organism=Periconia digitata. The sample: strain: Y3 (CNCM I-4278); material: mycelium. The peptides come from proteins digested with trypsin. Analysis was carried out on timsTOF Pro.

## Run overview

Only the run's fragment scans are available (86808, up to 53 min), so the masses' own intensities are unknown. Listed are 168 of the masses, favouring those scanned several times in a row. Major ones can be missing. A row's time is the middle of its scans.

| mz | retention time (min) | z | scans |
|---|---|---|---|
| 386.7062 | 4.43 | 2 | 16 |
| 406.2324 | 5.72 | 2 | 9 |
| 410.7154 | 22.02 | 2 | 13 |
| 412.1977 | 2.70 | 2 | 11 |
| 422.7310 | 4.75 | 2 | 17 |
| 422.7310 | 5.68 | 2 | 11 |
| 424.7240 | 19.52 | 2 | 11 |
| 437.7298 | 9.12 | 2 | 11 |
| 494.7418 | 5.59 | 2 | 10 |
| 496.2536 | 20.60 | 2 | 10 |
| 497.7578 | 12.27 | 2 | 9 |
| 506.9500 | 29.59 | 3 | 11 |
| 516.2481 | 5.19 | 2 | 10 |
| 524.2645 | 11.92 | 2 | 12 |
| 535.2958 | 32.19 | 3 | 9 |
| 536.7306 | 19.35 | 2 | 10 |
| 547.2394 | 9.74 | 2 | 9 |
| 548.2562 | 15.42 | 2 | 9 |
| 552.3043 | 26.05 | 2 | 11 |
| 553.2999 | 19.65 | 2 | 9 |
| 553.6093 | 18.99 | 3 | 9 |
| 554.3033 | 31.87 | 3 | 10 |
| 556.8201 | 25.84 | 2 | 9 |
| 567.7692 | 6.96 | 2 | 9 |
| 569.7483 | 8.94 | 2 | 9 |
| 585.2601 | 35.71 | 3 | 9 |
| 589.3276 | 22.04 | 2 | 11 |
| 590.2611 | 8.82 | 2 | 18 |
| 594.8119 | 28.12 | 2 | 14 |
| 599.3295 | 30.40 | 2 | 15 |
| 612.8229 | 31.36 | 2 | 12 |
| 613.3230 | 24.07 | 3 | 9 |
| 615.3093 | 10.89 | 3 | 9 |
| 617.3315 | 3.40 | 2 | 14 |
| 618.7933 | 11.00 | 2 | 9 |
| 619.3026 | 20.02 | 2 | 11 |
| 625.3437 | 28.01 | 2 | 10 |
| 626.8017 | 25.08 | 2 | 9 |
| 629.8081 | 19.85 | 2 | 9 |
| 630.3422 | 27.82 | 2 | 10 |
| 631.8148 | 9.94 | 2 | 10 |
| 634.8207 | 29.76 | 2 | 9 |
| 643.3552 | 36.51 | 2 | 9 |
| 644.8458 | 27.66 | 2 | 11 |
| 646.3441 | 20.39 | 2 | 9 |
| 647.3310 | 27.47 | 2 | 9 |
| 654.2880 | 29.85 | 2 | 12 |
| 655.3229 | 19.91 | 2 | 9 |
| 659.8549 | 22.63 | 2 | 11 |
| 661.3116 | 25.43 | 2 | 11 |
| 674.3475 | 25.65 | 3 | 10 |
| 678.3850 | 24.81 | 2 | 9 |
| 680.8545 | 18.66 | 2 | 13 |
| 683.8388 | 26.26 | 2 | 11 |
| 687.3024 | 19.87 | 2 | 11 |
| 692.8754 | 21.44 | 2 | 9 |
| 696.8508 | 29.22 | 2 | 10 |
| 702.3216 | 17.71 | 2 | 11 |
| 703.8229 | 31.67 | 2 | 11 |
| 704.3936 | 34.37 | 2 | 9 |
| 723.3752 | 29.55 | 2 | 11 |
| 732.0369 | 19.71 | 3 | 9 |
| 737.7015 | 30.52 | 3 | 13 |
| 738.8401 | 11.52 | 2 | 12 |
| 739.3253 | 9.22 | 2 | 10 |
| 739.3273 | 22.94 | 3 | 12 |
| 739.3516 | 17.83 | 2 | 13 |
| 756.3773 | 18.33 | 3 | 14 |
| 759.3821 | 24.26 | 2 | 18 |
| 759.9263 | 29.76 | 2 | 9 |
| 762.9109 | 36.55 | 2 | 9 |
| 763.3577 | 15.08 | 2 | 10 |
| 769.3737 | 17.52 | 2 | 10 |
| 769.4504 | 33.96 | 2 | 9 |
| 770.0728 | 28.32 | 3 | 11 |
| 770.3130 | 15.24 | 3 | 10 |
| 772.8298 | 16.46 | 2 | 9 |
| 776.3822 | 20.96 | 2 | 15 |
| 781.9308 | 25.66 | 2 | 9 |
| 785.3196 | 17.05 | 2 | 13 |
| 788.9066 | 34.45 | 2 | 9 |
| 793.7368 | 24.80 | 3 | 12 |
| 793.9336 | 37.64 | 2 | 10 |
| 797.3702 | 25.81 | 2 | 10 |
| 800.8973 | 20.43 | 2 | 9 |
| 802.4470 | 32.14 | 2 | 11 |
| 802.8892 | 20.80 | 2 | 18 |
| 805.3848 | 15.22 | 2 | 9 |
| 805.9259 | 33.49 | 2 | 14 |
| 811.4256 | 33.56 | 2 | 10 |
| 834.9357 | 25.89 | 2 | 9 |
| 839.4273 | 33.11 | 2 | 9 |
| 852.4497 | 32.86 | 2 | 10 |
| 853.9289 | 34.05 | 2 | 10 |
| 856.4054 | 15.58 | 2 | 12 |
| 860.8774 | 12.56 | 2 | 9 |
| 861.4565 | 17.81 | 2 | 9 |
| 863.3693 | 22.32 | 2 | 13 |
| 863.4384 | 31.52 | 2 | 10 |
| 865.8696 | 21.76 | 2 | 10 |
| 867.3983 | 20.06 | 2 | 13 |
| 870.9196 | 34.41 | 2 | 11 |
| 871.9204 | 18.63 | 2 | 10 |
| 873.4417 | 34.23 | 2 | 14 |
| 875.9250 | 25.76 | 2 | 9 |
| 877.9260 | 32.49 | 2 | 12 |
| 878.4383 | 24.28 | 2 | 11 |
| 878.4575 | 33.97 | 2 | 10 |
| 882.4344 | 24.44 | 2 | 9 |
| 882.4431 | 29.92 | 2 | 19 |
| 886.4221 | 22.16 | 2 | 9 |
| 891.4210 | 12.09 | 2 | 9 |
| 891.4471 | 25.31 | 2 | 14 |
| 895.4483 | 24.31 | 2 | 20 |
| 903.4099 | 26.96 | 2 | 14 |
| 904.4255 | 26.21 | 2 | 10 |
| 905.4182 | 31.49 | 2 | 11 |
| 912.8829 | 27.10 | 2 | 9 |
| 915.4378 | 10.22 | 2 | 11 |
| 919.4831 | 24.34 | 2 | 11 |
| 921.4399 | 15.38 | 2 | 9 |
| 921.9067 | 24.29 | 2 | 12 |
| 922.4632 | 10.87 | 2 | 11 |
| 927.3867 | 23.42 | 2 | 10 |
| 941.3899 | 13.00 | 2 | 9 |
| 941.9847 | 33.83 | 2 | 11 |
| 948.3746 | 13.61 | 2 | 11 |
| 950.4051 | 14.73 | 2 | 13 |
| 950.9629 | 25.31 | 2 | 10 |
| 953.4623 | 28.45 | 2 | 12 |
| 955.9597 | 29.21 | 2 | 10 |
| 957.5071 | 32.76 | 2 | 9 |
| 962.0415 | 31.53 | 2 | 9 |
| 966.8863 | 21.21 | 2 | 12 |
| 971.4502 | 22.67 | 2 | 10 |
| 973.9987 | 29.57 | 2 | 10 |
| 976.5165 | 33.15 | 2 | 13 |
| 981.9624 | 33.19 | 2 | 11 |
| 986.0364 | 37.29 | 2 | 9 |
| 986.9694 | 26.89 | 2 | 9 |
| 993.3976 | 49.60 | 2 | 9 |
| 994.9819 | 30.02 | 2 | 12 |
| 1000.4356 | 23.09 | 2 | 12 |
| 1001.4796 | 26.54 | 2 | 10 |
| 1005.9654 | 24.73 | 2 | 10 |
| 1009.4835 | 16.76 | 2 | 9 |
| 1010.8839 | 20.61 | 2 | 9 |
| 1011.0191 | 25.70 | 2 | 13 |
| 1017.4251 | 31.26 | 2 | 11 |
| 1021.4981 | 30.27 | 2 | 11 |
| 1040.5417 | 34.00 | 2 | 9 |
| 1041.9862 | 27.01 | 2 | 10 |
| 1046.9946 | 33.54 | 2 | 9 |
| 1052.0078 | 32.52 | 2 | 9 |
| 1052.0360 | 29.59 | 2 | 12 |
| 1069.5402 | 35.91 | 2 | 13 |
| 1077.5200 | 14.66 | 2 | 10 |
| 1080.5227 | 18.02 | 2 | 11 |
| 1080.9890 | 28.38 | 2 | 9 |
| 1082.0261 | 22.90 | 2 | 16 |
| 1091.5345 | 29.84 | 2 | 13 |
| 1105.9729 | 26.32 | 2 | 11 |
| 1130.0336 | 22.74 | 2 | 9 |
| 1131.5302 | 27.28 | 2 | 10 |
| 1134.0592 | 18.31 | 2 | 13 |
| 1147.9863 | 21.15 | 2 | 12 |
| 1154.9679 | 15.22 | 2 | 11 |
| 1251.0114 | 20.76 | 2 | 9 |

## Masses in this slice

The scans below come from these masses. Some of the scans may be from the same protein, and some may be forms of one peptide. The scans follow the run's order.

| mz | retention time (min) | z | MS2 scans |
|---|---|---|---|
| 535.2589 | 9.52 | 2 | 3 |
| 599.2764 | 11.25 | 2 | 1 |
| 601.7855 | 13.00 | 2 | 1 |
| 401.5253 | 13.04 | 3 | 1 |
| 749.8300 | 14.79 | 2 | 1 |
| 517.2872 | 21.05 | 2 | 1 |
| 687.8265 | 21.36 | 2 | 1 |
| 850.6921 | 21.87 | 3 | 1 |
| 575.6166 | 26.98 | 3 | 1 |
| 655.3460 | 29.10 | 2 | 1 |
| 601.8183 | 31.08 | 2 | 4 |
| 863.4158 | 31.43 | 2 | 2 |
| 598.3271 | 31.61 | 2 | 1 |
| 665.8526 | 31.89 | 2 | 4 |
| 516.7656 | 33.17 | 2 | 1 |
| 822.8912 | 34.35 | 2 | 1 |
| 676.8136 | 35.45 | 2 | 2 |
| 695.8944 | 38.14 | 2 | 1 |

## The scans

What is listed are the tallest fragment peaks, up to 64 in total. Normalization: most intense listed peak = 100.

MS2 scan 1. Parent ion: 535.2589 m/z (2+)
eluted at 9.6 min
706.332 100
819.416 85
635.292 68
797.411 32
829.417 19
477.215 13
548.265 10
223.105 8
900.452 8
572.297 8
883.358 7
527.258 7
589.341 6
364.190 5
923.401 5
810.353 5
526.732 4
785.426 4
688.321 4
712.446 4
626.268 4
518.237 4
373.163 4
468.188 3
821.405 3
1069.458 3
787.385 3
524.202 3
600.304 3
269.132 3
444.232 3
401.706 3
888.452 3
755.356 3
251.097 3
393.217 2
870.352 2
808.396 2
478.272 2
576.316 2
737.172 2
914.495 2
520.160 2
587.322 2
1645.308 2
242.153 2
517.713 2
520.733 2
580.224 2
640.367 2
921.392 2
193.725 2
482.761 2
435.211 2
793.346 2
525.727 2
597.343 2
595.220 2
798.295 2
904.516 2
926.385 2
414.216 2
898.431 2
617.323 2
Rank 1: SYIASASQDK (confidence 99%)
Protein: Protein transport protein SEC13 (PDIGIT_LOCUS573, A0A9W4U384)
Peak identities:
a2	223.11
b2	251.10
b3	364.19
y3-NH3	373.16
y8-NH3++	401.71
y5	548.27
y6	635.29
y7-H2O	688.32
y7	706.33
b8	808.40
y8	819.42
b9	923.40

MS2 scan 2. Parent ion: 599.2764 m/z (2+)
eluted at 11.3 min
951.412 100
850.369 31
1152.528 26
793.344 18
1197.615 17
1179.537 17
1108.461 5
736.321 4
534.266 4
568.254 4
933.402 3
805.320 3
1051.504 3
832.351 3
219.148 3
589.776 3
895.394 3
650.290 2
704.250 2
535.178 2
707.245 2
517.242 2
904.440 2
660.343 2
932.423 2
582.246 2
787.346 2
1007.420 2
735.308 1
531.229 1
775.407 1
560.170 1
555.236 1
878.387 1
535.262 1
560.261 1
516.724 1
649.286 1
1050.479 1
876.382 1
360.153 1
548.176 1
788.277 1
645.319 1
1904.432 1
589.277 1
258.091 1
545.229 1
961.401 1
Rank 1: FVTGGSDC[Carbamidomethyl]QVK (confidence 99%)
Protein: Protein transport protein SEC13 (PDIGIT_LOCUS573, A0A9W4U384)
Peak identities:
a2	219.15
y6-NH3++	360.15
y4-NH3	517.24
y4	534.27
y5	649.29
y6	736.32
y7	793.34
y8-H2O	832.35
y8	850.37
y9-H2O	933.40
y9	951.41
y10	1050.48

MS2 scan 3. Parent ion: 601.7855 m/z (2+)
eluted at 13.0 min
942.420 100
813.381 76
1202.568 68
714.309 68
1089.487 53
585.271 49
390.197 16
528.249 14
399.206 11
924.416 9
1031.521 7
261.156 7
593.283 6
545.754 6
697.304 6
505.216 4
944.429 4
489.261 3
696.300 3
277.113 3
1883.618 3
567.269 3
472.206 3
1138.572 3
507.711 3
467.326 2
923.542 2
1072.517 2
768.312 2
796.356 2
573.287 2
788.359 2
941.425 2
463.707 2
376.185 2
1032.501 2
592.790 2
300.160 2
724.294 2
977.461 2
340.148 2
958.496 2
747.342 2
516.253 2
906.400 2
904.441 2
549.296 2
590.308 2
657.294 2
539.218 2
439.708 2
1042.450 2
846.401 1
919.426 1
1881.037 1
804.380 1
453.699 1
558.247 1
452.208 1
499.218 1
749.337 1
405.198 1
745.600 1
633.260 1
Rank 1: IFEVEGESHR (confidence 99%)
Protein: Protein transport protein SEC13 (PDIGIT_LOCUS573, A0A9W4U384)
Peak identities:
b2	261.16
int FEV	376.19
b3	390.20
y3	399.21
b4	489.26
y4	528.25
y5-H2O	567.27
y5	585.27
precursor-H2O++	592.79
precursor-NH3++	593.28
y6-H2O	696.30
y6	714.31
y7-NH3	796.36
b7	804.38
y7	813.38
y8-H2O	924.42
y8	942.42
y9	1089.49
precursor	1202.57

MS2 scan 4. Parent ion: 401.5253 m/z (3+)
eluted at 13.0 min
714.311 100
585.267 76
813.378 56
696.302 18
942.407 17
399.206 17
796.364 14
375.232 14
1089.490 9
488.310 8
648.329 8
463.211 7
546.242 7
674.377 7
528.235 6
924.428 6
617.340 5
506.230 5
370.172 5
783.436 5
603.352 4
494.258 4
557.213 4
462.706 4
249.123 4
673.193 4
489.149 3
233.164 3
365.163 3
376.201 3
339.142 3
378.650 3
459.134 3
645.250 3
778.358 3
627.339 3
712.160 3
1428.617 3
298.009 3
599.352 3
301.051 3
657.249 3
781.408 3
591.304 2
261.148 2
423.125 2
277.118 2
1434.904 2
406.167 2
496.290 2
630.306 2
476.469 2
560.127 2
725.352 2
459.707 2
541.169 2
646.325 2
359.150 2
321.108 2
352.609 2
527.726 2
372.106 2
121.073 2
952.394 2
Same neutral mass as scan 3, at another charge and at about the same time. Recurring here: scan 3's y3, y5, y6, y7 and y9.
Rank 1: IFEVEGESHR (confidence 99%)
Protein: Protein transport protein SEC13 (PDIGIT_LOCUS573, A0A9W4U384)
Peak identities:
a2	233.16
int FE-CO	249.12
int FE	277.12
y3	399.21
y8-H2O++	462.71
y5	585.27
y6-H2O	696.30
y6	714.31
y7	813.38
y9	1089.49

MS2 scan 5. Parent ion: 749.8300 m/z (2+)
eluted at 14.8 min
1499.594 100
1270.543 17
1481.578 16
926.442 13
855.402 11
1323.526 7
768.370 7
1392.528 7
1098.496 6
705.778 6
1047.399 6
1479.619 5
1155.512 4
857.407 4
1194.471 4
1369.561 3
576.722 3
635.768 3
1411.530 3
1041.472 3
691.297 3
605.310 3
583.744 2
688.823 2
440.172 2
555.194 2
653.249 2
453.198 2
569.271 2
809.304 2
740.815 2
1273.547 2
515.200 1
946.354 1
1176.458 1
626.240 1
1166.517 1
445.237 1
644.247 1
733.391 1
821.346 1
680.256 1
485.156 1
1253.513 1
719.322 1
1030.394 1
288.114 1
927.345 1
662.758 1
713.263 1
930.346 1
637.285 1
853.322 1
Rank 1: EVDGGDASYEETVK (confidence 99%)
Protein: Anaphase-promoting complex subunit 4 (PDIGIT_LOCUS9469, A0A9W4UK54)
Peak identities:
b5-H2O	440.17
b6-H2O	555.19
y5	605.31
b7-H2O	626.24
y12++	635.77
b7	644.25
b8-H2O	713.26
precursor-H2O++	740.82
y6	768.37
y7	855.40
y8	926.44
y9	1041.47
y10	1098.50
y11	1155.51
y12-NH3	1253.51
y12	1270.54

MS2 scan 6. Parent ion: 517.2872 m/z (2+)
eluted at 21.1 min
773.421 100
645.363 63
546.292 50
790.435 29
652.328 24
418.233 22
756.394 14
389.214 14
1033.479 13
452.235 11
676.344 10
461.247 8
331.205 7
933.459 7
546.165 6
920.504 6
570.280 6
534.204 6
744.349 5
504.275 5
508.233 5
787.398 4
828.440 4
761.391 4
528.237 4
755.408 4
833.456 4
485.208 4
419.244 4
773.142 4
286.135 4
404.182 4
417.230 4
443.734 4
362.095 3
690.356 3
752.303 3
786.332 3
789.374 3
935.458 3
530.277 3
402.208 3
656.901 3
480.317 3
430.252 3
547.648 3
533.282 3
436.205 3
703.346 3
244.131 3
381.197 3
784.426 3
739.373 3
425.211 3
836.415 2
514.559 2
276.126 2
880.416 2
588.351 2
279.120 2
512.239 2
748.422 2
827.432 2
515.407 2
Rank 1: LFQVQSVGR (confidence 99%)
Protein: Mitochondrial thiamine pyrophosphate carrier 1 (PDIGIT_LOCUS8355, A0A9W4UI25)
Peak identities:
y3	331.21
b3	389.21
y4	418.23
y8-NH3++	452.24
y5	546.29
y6	645.36
y7-H2O	755.41
y7-NH3	756.39
y7	773.42
b7-H2O	784.43
y8	920.50

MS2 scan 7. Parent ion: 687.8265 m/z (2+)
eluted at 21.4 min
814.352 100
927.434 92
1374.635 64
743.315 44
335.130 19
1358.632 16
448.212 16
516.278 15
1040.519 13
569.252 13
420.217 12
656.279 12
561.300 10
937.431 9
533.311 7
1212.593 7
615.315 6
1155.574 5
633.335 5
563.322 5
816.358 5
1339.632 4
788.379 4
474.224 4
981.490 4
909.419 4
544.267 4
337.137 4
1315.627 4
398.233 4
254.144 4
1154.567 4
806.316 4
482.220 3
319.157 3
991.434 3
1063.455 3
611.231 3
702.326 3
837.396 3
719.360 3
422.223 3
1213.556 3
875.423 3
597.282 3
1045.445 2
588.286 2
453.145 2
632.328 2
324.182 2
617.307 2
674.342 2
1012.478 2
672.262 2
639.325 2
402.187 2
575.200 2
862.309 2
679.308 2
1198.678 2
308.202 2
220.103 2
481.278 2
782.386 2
Rank 1: YGNILASSSYDGK (confidence 99%)
Protein: Protein transport protein SEC13 (PDIGIT_LOCUS573, A0A9W4U384)
Peak identities:
y3	319.16
b3	335.13
int GNIL	398.23
a4	420.22
b4	448.21
y4	482.22
b5-NH3	544.27
b5	561.30
y5	569.25
y12-H2O++	597.28
b6-NH3	615.32
b6	632.33
y6	656.28
precursor-NH3++	679.31
b7-NH3	702.33
b7	719.36
y7	743.32
b8-H2O	788.38
y8	814.35
b9-H2O	875.42
y9-H2O	909.42
y9	927.43
y10	1040.52
y11	1154.57
precursor	1374.64

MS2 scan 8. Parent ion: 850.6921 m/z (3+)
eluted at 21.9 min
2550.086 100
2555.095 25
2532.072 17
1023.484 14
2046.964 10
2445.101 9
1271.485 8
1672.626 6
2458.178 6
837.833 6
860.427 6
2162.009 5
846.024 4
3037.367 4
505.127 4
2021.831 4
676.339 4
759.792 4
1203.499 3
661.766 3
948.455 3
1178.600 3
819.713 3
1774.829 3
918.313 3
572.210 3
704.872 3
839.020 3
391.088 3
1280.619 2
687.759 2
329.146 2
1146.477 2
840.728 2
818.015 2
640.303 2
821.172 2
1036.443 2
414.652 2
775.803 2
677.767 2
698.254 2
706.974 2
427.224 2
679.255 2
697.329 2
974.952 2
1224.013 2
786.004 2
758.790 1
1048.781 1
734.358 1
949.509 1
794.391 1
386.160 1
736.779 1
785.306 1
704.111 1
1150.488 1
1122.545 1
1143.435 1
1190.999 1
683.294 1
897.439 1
Rank 1: DDC[Carbamidomethyl]NPC[Carbamidomethyl]RPQGATGSSSPSFGPDLK (confidence 90%)
Protein: Uncharacterized protein (PDIGIT_LOCUS8302, A0A9W4XKR1)
Peak identities:
b3	391.09
b4	505.13
b9++	572.21
y13++	640.30
b12-H2O++	677.77
b14++	758.79
y8	860.43
b7	918.31
y19++	974.95
y20++	1023.48
b9	1143.44
b11	1271.49
b16-H2O	1672.63
b19	2021.83
precursor	2550.09

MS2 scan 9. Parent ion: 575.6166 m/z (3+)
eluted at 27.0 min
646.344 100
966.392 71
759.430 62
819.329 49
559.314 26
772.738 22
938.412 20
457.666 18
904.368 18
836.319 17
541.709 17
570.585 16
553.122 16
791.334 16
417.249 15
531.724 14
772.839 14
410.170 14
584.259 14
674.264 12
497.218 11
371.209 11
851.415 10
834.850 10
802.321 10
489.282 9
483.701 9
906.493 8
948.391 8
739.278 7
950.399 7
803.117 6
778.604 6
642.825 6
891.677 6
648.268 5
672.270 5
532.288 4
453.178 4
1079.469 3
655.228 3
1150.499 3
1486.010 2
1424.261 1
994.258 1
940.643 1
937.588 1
Rank 1: C[Carbamidomethyl]LGWGMNFIDVEGVK (confidence 60%)
Protein: Anaphase-promoting complex subunit 4 (PDIGIT_LOCUS9469, A0A9W4UK54), if the peptide is right
Peak identities:
y7-H2O++	371.21
y6	646.34
y7	759.43
a7	791.33
b7	819.33
y8	906.49
b8-H2O	948.39
b8	966.39
b9	1079.47

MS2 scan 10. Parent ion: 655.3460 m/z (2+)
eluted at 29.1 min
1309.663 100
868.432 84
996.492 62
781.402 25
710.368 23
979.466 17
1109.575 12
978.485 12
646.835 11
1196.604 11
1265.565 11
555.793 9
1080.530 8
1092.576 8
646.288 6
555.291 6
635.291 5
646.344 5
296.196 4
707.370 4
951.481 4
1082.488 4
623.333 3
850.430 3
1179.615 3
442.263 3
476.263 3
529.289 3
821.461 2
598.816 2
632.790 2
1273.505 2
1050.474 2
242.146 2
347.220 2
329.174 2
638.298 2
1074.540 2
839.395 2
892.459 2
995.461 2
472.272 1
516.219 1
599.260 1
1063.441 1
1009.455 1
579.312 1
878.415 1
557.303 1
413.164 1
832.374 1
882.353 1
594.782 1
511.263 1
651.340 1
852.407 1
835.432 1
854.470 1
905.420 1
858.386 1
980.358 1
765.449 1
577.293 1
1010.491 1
Rank 1: LSIQSASFESLK (confidence 99%)
Protein: Mitochondrial thiamine pyrophosphate carrier 1 (PDIGIT_LOCUS8355, A0A9W4UI25)
Peak identities:
int IQ	242.15
b3-H2O	296.20
b4	442.26
y4	476.26
b5	529.29
y10++	555.29
y5	623.33
precursor-H2O++	646.34
precursor-NH3++	646.84
y6	710.37
y7	781.40
y8-H2O	850.43
y8	868.43
y9-H2O	978.49
y9-NH3	979.47
y9	996.49
y10	1109.58
y11	1196.60

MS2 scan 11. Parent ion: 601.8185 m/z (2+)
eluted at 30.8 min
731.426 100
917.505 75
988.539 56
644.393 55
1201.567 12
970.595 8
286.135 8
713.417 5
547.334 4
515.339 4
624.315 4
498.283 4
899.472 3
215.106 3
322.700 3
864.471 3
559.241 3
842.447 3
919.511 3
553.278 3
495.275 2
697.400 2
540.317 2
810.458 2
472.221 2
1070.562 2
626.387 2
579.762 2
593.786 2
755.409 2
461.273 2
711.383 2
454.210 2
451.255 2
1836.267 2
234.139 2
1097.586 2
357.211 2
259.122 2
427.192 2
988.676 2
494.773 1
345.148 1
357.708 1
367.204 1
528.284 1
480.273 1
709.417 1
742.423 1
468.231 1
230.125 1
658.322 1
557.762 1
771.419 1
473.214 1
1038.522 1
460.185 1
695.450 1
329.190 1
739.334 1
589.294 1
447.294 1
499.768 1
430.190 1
Rank 1: DVAWSPTVLSK (confidence 90%)
Protein: Protein transport protein SEC13 (PDIGIT_LOCUS573, A0A9W4U384)
Peak identities:
y2	234.14
b3	286.14
y6++	322.70
y7-H2O++	357.21
y7-NH3++	357.71
b4-H2O	454.21
b4	472.22
y9++	494.77
y5	547.33
b5	559.24
y6-H2O	626.39
y6	644.39
y7-H2O	713.42
y7	731.43
b7-H2O	739.33
y8	917.51
y9	988.54
b10-H2O	1038.52

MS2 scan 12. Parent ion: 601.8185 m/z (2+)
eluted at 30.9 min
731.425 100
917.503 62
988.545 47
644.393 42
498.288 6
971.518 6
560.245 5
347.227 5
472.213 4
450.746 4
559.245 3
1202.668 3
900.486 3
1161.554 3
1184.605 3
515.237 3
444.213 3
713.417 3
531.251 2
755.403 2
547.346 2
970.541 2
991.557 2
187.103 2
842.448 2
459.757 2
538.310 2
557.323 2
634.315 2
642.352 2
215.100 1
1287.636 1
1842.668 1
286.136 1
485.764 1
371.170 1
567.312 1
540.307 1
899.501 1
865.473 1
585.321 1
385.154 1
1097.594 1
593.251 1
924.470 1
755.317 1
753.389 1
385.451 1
The same precursor as scan 11 and at about the same time. Recurring here: that scan's b3, b4, b5, y5, y6, y7, y8 and y9.
Rank 1: DVAWSPTVLSK (confidence 99%)
Protein: Protein transport protein SEC13 (PDIGIT_LOCUS573, A0A9W4U384)
Peak identities:
a2	187.10
b2	215.10
b3	286.14
y3	347.23
int WSP	371.17
y8-NH3++	450.75
b4	472.21
y9-H2O++	485.76
int PTVLS	498.29
a5	531.25
y5	547.35
b5	559.25
y6	644.39
y7-H2O	713.42
y7	731.43
y8-H2O	899.50
y8-NH3	900.49
y8	917.50
y9-H2O	970.54
y9-NH3	971.52
y9	988.55

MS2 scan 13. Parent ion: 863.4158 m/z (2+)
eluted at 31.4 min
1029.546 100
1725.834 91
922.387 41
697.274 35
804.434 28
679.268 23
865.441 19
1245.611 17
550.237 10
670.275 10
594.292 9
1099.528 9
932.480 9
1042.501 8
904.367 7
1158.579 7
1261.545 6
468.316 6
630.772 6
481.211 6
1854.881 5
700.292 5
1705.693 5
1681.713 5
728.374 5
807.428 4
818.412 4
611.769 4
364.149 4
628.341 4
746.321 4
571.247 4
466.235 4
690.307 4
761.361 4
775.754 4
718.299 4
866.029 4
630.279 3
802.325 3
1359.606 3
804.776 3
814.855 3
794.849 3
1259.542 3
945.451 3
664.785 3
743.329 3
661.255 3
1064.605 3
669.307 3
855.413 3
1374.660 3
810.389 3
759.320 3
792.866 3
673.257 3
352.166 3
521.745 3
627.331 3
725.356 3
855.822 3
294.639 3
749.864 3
Rank 1: GFFESEPGAPLGAYQR (confidence 99%)
Protein: Mitochondrial thiamine pyrophosphate carrier 1 (PDIGIT_LOCUS8355, A0A9W4UI25)
Peak identities:
b3	352.17
int FES	364.15
y3	466.24
b4	481.21
b5-H2O	550.24
y5	594.29
b6-H2O	679.27
b6	697.27
y14++	761.36
y7	804.43
b9-H2O	904.37
b9	922.39
y9	932.48
y10	1029.55
y11	1158.58
y12	1245.61
y13	1374.66

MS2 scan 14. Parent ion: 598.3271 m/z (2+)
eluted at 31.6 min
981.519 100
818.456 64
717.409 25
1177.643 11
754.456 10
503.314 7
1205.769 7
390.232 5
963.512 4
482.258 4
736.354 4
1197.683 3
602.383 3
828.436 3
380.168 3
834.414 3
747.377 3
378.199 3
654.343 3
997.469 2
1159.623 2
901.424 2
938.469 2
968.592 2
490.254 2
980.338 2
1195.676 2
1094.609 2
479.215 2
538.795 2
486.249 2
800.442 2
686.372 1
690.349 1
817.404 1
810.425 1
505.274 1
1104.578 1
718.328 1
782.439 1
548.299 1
Rank 1: TLYTDVLGSVK (confidence 99%)
Protein: Uncharacterized protein (PDIGIT_LOCUS8302, A0A9W4XKR1)
Peak identities:
b3	378.20
y4	390.23
y9-H2O++	482.26
y5	503.31
y10-H2O++	538.80
y6	602.38
y7	717.41
y8-H2O	800.44
y8	818.46
y9-H2O	963.51
y9	981.52
y10	1094.61

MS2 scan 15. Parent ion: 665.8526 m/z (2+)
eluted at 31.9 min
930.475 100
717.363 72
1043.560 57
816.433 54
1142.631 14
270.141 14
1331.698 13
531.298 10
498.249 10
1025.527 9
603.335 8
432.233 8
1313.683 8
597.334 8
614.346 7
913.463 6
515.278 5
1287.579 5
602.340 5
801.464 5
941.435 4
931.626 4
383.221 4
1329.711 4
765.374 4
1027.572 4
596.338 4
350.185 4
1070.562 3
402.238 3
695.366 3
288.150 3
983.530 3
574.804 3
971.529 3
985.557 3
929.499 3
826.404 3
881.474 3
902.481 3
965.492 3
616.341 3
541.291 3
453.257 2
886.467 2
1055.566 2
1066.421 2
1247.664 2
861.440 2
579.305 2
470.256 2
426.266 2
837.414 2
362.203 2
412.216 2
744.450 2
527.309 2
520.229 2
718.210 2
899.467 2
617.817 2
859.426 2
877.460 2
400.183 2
Rank 1: STVLNVDAVAWR (confidence 99%)
Protein: Protein transport protein SEC13 (PDIGIT_LOCUS573, A0A9W4U384)
Peak identities:
b3-H2O	270.14
b3	288.15
y6-H2O++	350.19
b4-H2O	383.22
int NVDA	400.18
int VLNV	426.27
y3	432.23
b5-NH3	498.25
b5	515.28
y4	531.30
b6-H2O	596.34
y5	602.34
b6	614.35
y6	717.36
y7	816.43
b9-H2O	881.47
b9	899.47
y8-NH3	913.46
y8	930.48
y9	1043.56
y10	1142.63

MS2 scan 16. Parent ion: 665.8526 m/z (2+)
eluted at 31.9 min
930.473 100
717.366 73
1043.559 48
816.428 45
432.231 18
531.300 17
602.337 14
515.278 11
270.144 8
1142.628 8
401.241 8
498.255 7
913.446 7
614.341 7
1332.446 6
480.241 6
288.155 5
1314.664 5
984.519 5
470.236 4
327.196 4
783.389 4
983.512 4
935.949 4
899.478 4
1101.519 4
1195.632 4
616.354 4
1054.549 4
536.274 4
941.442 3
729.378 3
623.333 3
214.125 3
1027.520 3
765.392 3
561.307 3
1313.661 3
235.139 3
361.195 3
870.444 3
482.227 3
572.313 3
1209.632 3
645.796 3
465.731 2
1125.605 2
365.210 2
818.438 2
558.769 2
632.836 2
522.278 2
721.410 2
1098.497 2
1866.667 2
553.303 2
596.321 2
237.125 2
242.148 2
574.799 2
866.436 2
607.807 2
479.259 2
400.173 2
The same precursor as scan 15 and at about the same time. Recurring here: scan 15's y3, y4, y5, y6, y7, y8, y9 and y10.
Rank 1: STVLNVDAVAWR (confidence 99%)
Protein: Protein transport protein SEC13 (PDIGIT_LOCUS573, A0A9W4U384)
Peak identities:
int AVA	242.15
b3-H2O	270.14
b3	288.16
y2	361.20
b4	401.24
y3	432.23
y8++	465.73
b5-NH3	498.26
b5	515.28
y9++	522.28
y4	531.30
y5	602.34
b6	614.34
y6	717.37
b7	729.38
b8-NH3	783.39
y7	816.43
b9	899.48
y8-NH3	913.45
y8	930.47
y9	1043.56
y10-NH3	1125.61
y10	1142.63

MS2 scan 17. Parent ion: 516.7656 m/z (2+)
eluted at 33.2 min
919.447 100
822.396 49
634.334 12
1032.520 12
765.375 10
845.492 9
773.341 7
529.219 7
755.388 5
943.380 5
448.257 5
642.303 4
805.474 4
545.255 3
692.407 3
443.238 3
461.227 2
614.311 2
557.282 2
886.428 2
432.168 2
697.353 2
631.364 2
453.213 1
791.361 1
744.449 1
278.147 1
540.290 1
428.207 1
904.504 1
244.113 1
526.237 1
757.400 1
Rank 1: LPGMWGIMK (confidence 99%)
Protein: Mitochondrial thiamine pyrophosphate carrier 1 (PDIGIT_LOCUS8355, A0A9W4UI25)
Peak identities:
int GMWG	432.17
y4	448.26
int PGMWG	529.22
a6	614.31
y5	634.33
b6	642.30
b7	755.39
y6	765.38
y7	822.40
b8	886.43
y8	919.45

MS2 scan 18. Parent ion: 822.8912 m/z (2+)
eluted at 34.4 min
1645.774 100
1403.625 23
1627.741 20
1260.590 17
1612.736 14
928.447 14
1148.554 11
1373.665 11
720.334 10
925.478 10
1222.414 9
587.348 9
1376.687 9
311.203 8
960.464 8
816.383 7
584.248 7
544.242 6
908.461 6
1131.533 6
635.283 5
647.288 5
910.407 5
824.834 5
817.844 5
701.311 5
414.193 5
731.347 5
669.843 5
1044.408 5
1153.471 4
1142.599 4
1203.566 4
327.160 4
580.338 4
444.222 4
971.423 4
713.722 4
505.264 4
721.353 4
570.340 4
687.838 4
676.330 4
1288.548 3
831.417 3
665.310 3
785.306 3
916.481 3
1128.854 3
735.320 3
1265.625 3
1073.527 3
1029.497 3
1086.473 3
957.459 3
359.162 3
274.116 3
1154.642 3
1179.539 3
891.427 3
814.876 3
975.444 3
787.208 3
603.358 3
Rank 1: no confident match

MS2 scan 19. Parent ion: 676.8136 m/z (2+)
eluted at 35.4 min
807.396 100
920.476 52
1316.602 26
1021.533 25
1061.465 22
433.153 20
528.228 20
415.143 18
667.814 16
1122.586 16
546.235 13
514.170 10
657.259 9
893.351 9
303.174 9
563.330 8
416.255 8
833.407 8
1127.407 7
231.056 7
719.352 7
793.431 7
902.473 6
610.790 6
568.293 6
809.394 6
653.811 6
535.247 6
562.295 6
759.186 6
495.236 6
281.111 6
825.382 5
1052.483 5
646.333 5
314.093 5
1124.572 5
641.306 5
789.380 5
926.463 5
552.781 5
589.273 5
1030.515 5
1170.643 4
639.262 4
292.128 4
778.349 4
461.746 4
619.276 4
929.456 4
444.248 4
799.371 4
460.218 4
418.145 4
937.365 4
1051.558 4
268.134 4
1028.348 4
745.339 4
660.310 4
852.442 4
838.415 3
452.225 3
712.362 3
Rank 1: DDTTLEDFLQR (confidence 99%)
Protein: Anaphase-promoting complex subunit 4 (PDIGIT_LOCUS9469, A0A9W4UK54)
Peak identities:
b2	231.06
y2	303.17
b3-H2O	314.09
b4-H2O	415.14
y3	416.26
b4	433.15
y7-NH3++	452.23
b5-H2O	528.23
b5	546.24
y9-H2O++	552.78
y4	563.33
y10-NH3++	610.79
b6-H2O	657.26
precursor-H2O++	667.81
y6-H2O	789.38
y6	807.40
y7-H2O	902.47
y7	920.48
b8	937.37
y8	1021.53
y9	1122.59

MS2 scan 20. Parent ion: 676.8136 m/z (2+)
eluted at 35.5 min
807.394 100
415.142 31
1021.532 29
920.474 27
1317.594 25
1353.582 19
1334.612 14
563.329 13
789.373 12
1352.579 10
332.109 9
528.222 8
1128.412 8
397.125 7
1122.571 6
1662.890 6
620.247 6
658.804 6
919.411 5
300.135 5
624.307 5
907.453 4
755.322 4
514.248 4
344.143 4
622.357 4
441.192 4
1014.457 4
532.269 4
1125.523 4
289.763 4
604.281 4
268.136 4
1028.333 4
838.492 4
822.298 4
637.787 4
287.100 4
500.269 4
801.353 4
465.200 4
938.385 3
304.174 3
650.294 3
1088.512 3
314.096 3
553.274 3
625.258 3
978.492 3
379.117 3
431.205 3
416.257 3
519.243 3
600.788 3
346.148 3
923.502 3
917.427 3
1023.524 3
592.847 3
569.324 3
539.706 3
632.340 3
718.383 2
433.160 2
Same precursor as scan 19 and at about the same time. The peaks in common include scan 19's b4, y3, y4, y6, y7, y8 and y9.
Rank 1: DDTTLEDFLQR (confidence 99%)
Protein: Anaphase-promoting complex subunit 4 (PDIGIT_LOCUS9469, A0A9W4UK54)
Peak identities:
b3-H2O	314.10
b3	332.11
b4-H2O	415.14
y3	416.26
b4	433.16
b5-H2O	528.22
y9-NH3++	553.27
y4	563.33
y6	807.39
y7	920.47
y8	1021.53
y9	1122.57

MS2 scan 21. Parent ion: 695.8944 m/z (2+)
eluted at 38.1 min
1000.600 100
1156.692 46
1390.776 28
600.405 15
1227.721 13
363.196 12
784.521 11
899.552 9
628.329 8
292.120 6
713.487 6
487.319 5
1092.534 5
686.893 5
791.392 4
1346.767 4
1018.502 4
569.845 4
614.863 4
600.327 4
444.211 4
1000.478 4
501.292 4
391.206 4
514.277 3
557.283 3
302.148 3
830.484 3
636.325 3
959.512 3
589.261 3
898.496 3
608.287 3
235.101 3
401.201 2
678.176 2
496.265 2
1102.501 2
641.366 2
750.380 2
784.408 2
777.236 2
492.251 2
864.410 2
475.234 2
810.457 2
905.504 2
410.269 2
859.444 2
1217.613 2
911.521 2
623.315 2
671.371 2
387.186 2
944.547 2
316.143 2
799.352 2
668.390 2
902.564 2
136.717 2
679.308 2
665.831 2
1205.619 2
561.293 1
Rank 1: YAGVTDAIINIIK (confidence 99%)
Protein: Mitochondrial thiamine pyrophosphate carrier 1 (PDIGIT_LOCUS8355, A0A9W4UI25)
Peak identities:
int VTDA	387.19
int TDAI	401.20
y4	487.32
b5	492.25
y11-H2O++	569.85
b6-H2O	589.26
y5	600.41
precursor-H2O++	686.89
y6	713.49
y7	784.52
b8	791.39
y8	899.55
y9	1000.60
b10	1018.50
y11	1156.69
y12	1227.72

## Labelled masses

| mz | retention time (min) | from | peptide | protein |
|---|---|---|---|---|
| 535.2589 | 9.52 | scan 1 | SYIASASQDK | Protein transport protein SEC13 (A0A9W4U384) |
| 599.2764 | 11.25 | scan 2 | FVTGGSDC[Carbamidomethyl]QVK | Protein transport protein SEC13 (A0A9W4U384) |
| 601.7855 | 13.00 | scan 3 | IFEVEGESHR | Protein transport protein SEC13 (A0A9W4U384) |
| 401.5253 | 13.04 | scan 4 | IFEVEGESHR | Protein transport protein SEC13 (A0A9W4U384) |
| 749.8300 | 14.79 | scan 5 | EVDGGDASYEETVK | Anaphase-promoting complex subunit 4 (A0A9W4UK54) |
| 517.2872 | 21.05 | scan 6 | LFQVQSVGR | Mitochondrial thiamine pyrophosphate carrier 1 (A0A9W4UI25) |
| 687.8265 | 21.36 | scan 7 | YGNILASSSYDGK | Protein transport protein SEC13 (A0A9W4U384) |
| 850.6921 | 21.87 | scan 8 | DDC[Carbamidomethyl]NPC[Carbamidomethyl]RPQGATGSSSPSFGPDLK | Uncharacterized protein (A0A9W4XKR1) |
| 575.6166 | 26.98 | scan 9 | C[Carbamidomethyl]LGWGMNFIDVEGVK (uncertain) | Anaphase-promoting complex subunit 4 (A0A9W4UK54), if the peptide is right |
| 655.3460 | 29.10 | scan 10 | LSIQSASFESLK | Mitochondrial thiamine pyrophosphate carrier 1 (A0A9W4UI25) |
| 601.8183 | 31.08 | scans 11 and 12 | DVAWSPTVLSK | Protein transport protein SEC13 (A0A9W4U384) |
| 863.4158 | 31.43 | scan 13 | GFFESEPGAPLGAYQR | Mitochondrial thiamine pyrophosphate carrier 1 (A0A9W4UI25) |
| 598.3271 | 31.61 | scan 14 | TLYTDVLGSVK | Uncharacterized protein (A0A9W4XKR1) |
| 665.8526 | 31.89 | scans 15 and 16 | STVLNVDAVAWR | Protein transport protein SEC13 (A0A9W4U384) |
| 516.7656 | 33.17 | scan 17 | LPGMWGIMK | Mitochondrial thiamine pyrophosphate carrier 1 (A0A9W4UI25) |
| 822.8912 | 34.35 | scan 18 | unknown | - |
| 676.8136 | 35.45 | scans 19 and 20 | DDTTLEDFLQR | Anaphase-promoting complex subunit 4 (A0A9W4UK54) |
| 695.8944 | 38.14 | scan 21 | YAGVTDAIINIIK | Mitochondrial thiamine pyrophosphate carrier 1 (A0A9W4UI25) |

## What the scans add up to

- Scans 1, 2, 3, 4, 7, 11, 12, 15 and 16: 6 peptides of Protein transport protein SEC13 (PDIGIT_LOCUS573, A0A9W4U384). These scans cover residues 77-86, 108-120, 217-227, 253-273 and 288-299 of its 337 residues.
- Scans 5, 19 and 20: 2 peptides of Anaphase-promoting complex subunit 4 (PDIGIT_LOCUS9469, A0A9W4UK54). These scans cover residues 203-213 and 596-609 of its 930 residues. Scan 9 may belong here too.
- Scans 6, 10, 13, 17 and 21: 5 peptides of Mitochondrial thiamine pyrophosphate carrier 1 (PDIGIT_LOCUS8355, A0A9W4UI25). These scans cover residues 63-71, 121-136, 161-172, 179-187 and 278-290 of its 335 residues.
- Scans 8 and 14: 2 peptides of Uncharacterized protein (PDIGIT_LOCUS8302, A0A9W4XKR1). These scans cover residues 25-59 of its 273 residues.